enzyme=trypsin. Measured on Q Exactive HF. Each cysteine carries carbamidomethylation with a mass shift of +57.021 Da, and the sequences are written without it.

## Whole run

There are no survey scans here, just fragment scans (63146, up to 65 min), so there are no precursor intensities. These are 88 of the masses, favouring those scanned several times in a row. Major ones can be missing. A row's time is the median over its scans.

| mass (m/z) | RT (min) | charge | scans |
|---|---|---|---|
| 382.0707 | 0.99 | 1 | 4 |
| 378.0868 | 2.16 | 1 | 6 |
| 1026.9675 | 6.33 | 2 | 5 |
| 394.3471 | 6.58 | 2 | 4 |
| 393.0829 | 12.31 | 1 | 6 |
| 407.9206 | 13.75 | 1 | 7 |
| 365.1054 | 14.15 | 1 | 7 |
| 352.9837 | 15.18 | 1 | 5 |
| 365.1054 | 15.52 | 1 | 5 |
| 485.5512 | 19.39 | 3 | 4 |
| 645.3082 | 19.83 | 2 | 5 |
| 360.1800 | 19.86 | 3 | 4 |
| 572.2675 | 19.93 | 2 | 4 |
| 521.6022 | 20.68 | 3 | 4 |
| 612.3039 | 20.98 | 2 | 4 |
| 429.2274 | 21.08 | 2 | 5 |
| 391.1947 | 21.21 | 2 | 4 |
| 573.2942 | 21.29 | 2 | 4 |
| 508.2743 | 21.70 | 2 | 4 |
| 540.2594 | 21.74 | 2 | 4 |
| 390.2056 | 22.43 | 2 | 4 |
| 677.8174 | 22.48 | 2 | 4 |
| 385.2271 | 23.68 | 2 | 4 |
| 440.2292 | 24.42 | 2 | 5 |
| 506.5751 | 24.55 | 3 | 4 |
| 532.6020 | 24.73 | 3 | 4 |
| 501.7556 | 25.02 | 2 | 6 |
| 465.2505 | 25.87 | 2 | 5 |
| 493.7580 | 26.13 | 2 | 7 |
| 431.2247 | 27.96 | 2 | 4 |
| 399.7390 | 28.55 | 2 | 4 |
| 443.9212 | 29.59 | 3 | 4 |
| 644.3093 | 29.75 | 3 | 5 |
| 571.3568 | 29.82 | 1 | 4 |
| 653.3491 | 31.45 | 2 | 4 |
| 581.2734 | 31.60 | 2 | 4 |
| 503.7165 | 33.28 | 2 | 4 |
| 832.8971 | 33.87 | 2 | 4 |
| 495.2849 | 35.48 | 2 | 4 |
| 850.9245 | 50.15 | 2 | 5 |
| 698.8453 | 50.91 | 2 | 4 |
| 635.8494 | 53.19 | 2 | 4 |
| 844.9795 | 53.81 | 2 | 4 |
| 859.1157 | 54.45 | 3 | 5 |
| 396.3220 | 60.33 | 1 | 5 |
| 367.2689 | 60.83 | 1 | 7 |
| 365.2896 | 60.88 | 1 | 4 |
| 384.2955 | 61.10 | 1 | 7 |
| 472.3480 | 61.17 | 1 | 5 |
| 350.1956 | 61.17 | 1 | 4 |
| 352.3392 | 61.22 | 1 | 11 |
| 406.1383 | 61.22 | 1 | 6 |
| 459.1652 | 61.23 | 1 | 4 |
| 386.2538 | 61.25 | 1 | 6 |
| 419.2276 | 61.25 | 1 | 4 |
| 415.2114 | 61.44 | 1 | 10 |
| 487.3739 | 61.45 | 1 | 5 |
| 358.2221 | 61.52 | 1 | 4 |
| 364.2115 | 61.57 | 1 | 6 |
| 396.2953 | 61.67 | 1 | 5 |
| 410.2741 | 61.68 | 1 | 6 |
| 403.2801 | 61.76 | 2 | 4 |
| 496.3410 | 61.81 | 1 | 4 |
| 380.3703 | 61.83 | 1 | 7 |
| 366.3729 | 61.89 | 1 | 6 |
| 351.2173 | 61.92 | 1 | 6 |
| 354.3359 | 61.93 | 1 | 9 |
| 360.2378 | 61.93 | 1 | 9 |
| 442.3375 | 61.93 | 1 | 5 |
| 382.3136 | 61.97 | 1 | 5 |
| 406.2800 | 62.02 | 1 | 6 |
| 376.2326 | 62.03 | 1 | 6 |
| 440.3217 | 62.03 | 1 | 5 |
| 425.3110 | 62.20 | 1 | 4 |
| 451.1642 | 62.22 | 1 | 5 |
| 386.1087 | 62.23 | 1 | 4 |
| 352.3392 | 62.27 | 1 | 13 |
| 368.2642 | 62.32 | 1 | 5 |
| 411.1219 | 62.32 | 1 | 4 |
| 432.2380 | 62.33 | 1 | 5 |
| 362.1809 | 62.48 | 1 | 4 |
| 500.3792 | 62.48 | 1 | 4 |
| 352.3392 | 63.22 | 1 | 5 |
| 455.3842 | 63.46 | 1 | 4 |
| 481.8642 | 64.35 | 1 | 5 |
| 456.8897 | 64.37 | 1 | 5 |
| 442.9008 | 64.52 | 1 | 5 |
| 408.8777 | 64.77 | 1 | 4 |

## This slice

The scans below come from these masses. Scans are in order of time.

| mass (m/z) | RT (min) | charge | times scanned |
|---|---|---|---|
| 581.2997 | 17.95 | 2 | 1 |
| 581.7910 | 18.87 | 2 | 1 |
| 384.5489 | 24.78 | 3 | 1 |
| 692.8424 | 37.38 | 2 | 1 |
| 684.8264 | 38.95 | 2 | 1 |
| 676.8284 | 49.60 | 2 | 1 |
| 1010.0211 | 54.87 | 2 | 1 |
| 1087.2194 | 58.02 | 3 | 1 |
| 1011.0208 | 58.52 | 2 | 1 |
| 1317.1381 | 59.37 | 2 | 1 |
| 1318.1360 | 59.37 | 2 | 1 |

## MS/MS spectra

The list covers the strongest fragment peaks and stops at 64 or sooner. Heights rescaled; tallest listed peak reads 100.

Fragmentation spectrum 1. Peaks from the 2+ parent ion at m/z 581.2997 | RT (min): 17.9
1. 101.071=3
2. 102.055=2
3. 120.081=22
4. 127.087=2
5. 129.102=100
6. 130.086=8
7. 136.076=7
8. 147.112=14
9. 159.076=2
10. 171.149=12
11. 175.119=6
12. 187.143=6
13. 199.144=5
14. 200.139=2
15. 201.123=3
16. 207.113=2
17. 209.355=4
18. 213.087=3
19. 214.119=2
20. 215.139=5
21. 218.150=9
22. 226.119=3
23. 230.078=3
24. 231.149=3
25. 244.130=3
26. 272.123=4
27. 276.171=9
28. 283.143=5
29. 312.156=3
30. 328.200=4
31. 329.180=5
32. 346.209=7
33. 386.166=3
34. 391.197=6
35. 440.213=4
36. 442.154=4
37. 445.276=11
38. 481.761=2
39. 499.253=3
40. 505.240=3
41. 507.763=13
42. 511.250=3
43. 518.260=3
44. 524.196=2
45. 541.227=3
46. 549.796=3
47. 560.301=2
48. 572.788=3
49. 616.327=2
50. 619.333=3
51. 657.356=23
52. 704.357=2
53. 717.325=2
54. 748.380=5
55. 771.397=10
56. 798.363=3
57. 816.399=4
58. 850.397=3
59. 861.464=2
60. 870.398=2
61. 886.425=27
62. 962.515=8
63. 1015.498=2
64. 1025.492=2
Hits:
* FKDNPDVQAK (99%)
Fragment ions:
101.071	imm(Q)
120.081	imm(F)
129.102	y1-18
130.086	y1-17
147.112	y1
200.139	y2-18
201.123	y2-17
213.087	internal PD
218.150	y2
230.078	internal DN
244.130	internal KD
276.171	b2
312.156	internal PDV
328.200	y3-18
329.180	y6(2+)
346.209	y3
391.197	b3
440.213	internal PDVQ
442.154	internal DNPD
445.276	y4
499.253	y9-17(2+)
505.240	b4
507.763	y9(2+)
511.250	internal PDVQA
560.301	y5
572.788	parent-17(2+)
657.356	y6
717.325	b6
771.397	y7
886.425	y8

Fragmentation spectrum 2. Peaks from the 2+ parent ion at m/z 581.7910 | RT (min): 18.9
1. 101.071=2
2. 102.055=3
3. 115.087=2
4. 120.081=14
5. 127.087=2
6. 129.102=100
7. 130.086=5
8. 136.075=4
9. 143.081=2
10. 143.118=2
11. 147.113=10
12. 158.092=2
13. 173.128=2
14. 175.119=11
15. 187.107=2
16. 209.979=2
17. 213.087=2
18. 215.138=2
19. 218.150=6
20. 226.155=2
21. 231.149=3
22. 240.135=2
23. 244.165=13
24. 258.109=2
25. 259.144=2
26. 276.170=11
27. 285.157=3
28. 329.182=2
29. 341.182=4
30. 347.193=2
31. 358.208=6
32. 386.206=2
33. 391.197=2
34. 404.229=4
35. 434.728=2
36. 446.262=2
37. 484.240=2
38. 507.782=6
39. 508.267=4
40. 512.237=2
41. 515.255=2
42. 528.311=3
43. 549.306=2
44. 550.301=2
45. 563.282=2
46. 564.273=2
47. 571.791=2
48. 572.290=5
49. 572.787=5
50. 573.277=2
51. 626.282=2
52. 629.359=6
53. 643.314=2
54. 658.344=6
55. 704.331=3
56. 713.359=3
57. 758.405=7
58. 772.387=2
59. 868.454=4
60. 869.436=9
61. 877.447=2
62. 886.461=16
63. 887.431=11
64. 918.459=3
Against scan 1, the neutral mass is about 0.98 Da heavier. Shared peaks include that scan's b2, b3, y1 and y2. Shifted by that mass: scan 1's y3 to 347.193, y4 to 446.262, y6 to 658.344, y7 to 772.387.
Hits:
* FKDNPDVQ[Deamidated]AK (99%)
Fragment ions:
120.081	imm(F)
129.102	y1-18
130.086	y1-17
147.113	y1
218.150	y2
259.144	b2-17
276.170	b2
329.182	y3-18
347.193	y3
391.197	b3
446.262	y4
572.787	parent-18(2+)
573.277	parent-17(2+)
658.344	y6
772.387	y7

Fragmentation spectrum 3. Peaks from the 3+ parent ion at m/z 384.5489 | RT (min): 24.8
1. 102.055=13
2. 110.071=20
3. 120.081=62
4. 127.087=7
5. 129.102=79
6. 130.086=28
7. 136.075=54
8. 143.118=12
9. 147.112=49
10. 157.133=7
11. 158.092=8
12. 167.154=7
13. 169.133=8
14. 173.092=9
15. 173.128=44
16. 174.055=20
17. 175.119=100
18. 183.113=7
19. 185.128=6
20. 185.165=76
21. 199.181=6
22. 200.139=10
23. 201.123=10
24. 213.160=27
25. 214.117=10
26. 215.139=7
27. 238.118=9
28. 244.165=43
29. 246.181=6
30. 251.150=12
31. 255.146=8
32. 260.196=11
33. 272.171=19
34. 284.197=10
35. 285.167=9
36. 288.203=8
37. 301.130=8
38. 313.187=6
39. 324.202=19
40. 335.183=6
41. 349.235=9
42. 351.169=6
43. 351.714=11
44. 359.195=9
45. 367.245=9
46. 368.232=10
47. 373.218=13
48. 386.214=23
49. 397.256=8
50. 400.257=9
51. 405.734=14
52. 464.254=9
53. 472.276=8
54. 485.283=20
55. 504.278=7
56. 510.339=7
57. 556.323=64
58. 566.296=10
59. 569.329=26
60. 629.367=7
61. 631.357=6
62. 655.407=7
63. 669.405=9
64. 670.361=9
Hits:
* NNIYHIHIK (99%)
Fragment ions:
110.071	imm(H)
129.102	y1-18
130.086	y1-17
136.075	imm(Y)
147.112	y1
260.196	y2
324.202	y5(2+)
397.256	y3
405.734	y6(2+)
510.339	y4

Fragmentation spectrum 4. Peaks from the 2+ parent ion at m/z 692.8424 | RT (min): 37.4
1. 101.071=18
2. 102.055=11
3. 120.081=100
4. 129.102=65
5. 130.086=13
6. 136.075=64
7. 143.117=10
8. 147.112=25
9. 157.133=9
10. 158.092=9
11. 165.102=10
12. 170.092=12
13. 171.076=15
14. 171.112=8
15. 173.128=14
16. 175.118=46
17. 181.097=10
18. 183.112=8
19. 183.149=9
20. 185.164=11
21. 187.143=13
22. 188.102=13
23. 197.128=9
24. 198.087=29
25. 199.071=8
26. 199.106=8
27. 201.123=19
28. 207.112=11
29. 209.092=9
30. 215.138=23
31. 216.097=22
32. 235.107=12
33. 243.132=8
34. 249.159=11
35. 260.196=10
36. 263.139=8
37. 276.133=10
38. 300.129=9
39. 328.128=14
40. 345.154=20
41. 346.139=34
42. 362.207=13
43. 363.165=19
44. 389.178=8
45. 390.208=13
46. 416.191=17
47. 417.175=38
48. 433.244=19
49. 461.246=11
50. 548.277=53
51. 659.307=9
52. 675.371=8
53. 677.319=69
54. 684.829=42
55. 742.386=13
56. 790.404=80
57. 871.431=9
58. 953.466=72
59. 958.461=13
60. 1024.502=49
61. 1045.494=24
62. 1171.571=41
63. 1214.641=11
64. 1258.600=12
Hits:
* EPISSEYQYLR (90%)
Fragment ions:
101.071	imm(Q)
102.055	a1
136.075	imm(Y)
158.092	y1-17
175.118	y1
199.106	a2
209.092	b2-18
742.386	y5
871.431	y6
958.461	y7
1045.494	y8

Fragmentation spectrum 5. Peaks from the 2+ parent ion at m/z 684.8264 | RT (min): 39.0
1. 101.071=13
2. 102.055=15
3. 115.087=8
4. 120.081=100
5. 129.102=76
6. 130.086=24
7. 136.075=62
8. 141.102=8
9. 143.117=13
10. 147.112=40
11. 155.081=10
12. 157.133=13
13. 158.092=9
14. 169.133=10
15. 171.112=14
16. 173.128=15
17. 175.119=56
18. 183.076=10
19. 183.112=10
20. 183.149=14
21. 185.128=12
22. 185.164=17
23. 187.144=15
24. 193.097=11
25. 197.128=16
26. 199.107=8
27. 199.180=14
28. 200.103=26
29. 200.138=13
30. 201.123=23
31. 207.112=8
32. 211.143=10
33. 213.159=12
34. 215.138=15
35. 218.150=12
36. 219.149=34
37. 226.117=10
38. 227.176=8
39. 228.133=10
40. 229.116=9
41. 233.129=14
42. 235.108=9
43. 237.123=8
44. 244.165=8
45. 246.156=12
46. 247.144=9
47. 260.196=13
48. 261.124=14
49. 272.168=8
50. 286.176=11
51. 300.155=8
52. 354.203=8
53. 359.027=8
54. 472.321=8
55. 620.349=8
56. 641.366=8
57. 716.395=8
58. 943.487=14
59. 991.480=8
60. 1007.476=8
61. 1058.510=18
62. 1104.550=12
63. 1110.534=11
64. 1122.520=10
Hits:
* VFDGSM[Oxidation]EDLLAR (99%)
Fragment ions:
102.055	imm(E)
120.081	imm(F)
158.092	y1-17
175.119	y1
219.149	a2
246.156	y2
247.144	b2
472.321	y4
716.395	y6
943.487	y9-64
1007.476	y9
1058.510	y10-64
1122.520	y10

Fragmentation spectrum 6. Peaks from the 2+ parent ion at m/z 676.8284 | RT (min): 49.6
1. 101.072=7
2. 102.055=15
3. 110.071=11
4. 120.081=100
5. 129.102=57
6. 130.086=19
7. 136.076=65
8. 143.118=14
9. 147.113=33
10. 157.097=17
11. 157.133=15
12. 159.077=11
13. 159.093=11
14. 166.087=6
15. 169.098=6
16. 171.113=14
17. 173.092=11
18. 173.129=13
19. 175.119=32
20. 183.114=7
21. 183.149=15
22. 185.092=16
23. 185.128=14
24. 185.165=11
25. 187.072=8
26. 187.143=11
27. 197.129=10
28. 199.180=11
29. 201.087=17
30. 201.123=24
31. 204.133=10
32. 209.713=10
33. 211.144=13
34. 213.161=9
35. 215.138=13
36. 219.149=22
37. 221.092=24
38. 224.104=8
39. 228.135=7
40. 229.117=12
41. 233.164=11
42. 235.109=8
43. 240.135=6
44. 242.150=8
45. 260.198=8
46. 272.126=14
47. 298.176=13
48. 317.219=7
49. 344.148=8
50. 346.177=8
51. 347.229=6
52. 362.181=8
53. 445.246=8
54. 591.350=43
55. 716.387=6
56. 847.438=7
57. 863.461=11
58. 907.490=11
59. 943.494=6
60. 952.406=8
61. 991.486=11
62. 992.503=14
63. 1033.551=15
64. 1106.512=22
Against scan 5, this peptide measures about 16.00 Da lighter. Recurring here: scan 5's y1 and y6. Shifted by that mass: that scan's y9 to 991.486, y10 to 1106.512.
Hits:
* VFDGSMEDLLAR (90%)
Fragment ions:
102.055	imm(E)
120.081	imm(F)
175.119	y1
219.149	a2
716.387	y6
847.438	y7
991.486	y9
1106.512	y10

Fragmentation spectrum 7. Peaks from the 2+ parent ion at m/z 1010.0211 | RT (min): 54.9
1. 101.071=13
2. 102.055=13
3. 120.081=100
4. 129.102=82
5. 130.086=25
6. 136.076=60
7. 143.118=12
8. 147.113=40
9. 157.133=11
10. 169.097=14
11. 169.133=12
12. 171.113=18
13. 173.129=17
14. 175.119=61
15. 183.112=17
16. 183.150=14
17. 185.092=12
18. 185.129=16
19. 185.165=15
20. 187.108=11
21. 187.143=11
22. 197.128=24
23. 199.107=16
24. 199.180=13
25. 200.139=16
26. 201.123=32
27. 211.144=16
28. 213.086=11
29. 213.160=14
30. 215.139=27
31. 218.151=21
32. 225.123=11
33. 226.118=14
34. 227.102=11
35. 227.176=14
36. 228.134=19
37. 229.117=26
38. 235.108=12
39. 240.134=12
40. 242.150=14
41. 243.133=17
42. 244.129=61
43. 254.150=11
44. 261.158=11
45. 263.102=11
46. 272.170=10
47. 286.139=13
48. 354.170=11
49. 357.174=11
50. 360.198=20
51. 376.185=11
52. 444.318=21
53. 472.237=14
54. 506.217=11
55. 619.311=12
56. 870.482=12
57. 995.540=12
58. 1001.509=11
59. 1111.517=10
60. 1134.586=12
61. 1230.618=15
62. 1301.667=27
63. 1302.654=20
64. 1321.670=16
Hits:
* SGVIDFVADDDEQAILIAK (90%)
Fragment ions:
101.071	imm(Q)
102.055	imm(E)
120.081	imm(F)
129.102	y1-18
130.086	y1-17
147.113	y1
200.139	y2-18
201.123	y2-17
218.151	y2
226.118	b3-18
244.129	b3
286.139	internal VAD
376.185	internal IDF
444.318	y4
472.237	b5
619.311	b6
1001.509	parent-17(2+)
1230.618	y11
1301.667	y12

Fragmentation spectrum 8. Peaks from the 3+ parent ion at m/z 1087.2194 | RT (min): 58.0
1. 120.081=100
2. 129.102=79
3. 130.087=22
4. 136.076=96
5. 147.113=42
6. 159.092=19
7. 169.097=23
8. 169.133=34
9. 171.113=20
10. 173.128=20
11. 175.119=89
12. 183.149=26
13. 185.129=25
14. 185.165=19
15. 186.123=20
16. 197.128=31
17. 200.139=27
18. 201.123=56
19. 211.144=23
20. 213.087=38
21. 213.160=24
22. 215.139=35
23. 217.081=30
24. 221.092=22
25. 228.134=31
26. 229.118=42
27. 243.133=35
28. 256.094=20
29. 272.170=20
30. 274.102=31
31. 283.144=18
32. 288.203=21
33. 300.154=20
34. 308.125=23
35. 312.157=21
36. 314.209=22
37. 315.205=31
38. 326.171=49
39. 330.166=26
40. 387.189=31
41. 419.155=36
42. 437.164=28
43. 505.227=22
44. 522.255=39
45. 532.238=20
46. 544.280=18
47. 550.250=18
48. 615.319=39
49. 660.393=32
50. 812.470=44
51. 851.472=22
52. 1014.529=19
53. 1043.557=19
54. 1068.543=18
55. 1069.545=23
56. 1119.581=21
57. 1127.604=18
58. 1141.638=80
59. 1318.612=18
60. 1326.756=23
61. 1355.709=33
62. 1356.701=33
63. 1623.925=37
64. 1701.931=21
Hits:
* YGSELPDLFAAIDEDPSLGKPLEAAPQFLR (90%)
Fragment ions:
120.081	imm(F)
136.076	imm(Y)
175.119	y1
221.092	b2
256.094	internal GSE-18
274.102	internal GSE
288.203	y2
300.154	internal AID
308.125	b3
312.157	internal SEL-18
326.171	internal LPD
330.166	internal SEL
387.189	internal GSEL
419.155	b4-18
437.164	b4
522.255	a5
532.238	b5-18
544.280	internal PDLFA
550.250	b5
615.319	internal PDLFAA
812.470	y15(2+)
1141.638	y10
1326.756	y12
1355.709	y25(2+)
1623.925	y15

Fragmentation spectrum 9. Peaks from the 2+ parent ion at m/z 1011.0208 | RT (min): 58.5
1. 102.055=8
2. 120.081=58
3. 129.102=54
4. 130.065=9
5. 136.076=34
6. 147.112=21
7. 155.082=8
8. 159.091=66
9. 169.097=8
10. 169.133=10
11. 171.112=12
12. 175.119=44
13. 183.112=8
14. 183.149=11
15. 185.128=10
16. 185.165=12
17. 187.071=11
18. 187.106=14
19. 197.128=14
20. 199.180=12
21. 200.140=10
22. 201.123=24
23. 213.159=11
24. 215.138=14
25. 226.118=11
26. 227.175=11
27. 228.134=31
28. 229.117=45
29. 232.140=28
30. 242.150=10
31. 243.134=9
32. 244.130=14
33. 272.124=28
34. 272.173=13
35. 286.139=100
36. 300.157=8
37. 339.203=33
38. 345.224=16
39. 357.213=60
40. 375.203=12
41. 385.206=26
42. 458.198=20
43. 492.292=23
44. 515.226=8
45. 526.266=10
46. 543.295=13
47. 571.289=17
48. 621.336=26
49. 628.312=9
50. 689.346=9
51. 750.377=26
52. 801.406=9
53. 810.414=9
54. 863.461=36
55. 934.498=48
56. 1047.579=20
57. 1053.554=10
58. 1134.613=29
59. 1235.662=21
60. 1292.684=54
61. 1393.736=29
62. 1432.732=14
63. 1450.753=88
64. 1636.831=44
Hits:
* IDGVWGTGTSLALEEFLGR (99%)
Fragment ions:
102.055	imm(E)
120.081	imm(F)
159.091	imm(W)
171.112	internal LG
175.119	y1
185.128	internal LA
201.123	a2
215.138	internal LE-28
229.117	b2
232.140	y2
243.134	internal LE
272.124	internal DGV
286.139	b3
345.224	y3
357.213	a4
385.206	b4
492.292	y4
543.295	a5
571.289	b5
621.336	y5
628.312	b6
750.377	y6
810.414	y15-17(2+)
863.461	y7
934.498	y8
1047.579	y9
1134.613	y10
1235.662	y11
1292.684	y12
1393.736	y13
1432.732	y14-18
1450.753	y14
1636.831	y15

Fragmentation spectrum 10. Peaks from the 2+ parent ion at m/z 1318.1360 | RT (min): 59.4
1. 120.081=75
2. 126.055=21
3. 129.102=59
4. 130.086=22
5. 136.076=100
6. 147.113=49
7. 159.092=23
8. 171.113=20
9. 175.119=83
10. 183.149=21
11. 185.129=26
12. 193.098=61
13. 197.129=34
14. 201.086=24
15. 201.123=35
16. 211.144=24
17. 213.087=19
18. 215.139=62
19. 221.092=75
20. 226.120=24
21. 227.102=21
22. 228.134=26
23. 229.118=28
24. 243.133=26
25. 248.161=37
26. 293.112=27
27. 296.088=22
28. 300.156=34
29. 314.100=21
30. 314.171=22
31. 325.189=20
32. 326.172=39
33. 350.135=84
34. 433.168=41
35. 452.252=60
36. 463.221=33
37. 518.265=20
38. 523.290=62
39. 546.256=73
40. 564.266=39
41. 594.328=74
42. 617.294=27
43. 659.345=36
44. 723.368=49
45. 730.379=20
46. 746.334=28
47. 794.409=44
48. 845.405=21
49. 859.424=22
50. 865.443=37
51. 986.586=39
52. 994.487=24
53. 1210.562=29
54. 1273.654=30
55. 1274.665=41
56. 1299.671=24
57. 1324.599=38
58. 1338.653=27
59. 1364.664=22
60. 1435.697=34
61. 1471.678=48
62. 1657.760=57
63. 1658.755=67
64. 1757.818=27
Hits:
* GYELTIAEVWFNSEEAAEAAGFTK via the M+2 peak (99%)
Fragment ions:
120.081	imm(F)
129.102	y1-18
130.086	y1-17
136.076	imm(Y)
147.113	y1
159.092	imm(W)
185.129	internal IA
193.098	a2
197.129	internal LT-18
201.086	internal AE
201.123	internal EV-28
215.139	internal LT
221.092	b2
229.118	internal EV
243.133	internal EL
248.161	y2
293.112	internal YE
300.156	internal AEV
314.171	internal IAE
350.135	b3
452.252	y4
463.221	b4
523.290	y5
546.256	b5-18
564.266	b5
594.328	y6
659.345	b6-18
723.368	y7
730.379	b7-18
794.409	y8
859.424	b8-18
865.443	y9
994.487	y10
1210.562	y12
1324.599	y13
1471.678	y14
1657.760	y15
1658.755	y15 13C

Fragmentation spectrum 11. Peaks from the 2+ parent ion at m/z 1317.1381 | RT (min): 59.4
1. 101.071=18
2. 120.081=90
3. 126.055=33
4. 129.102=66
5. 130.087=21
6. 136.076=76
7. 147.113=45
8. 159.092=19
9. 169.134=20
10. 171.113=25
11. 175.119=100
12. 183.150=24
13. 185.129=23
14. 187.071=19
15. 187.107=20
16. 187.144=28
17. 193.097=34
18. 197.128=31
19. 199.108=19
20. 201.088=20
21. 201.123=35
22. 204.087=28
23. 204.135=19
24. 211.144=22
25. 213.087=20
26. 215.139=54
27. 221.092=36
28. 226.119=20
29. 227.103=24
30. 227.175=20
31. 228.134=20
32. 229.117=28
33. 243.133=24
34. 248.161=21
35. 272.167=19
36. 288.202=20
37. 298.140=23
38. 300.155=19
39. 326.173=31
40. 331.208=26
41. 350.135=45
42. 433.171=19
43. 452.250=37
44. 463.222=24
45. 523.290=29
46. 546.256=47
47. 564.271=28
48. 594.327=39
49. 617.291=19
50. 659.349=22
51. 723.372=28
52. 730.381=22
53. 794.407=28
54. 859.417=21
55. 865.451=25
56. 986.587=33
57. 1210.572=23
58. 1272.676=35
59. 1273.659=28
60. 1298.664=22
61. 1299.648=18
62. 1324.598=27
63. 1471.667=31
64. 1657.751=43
Hits:
* GYELTIAEVWFNSEEAAEAAGFTK (90%)
Fragment ions:
120.081	imm(F)
129.102	y1-18
130.087	y1-17
136.076	imm(Y)
147.113	y1
159.092	imm(W)
185.129	internal IA
187.144	internal LT-28
193.097	a2
197.128	internal LT-18
201.088	internal AE
201.123	internal EV-28
215.139	internal LT
221.092	b2
229.117	internal EV
243.133	internal EL
248.161	y2
300.155	internal AEV
350.135	b3
452.250	y4
463.222	b4
523.290	y5
546.256	b5-18
564.271	b5
594.327	y6
659.349	b6-18
723.372	y7
730.381	b7-18
794.407	y8
859.417	b8-18
865.451	y9
1210.572	y12
1324.598	y13
1471.667	y14
1657.751	y15

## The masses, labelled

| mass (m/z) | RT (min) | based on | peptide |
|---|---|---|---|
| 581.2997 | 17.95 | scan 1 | FKDNPDVQAK |
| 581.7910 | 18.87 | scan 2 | FKDNPDVQ[Deamidated]AK |
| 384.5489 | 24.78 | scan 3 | NNIYHIHIK |
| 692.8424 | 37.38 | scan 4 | EPISSEYQYLR |
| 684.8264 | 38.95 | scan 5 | VFDGSM[Oxidation]EDLLAR |
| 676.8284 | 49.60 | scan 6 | VFDGSMEDLLAR |
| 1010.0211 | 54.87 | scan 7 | SGVIDFVADDDEQAILIAK |
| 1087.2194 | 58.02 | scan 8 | YGSELPDLFAAIDEDPSLGKPLEAAPQFLR |
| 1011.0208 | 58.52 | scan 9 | IDGVWGTGTSLALEEFLGR |
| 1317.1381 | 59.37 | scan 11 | GYELTIAEVWFNSEEAAEAAGFTK |
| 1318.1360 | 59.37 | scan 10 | GYELTIAEVWFNSEEAAEAAGFTK via the M+2 peak |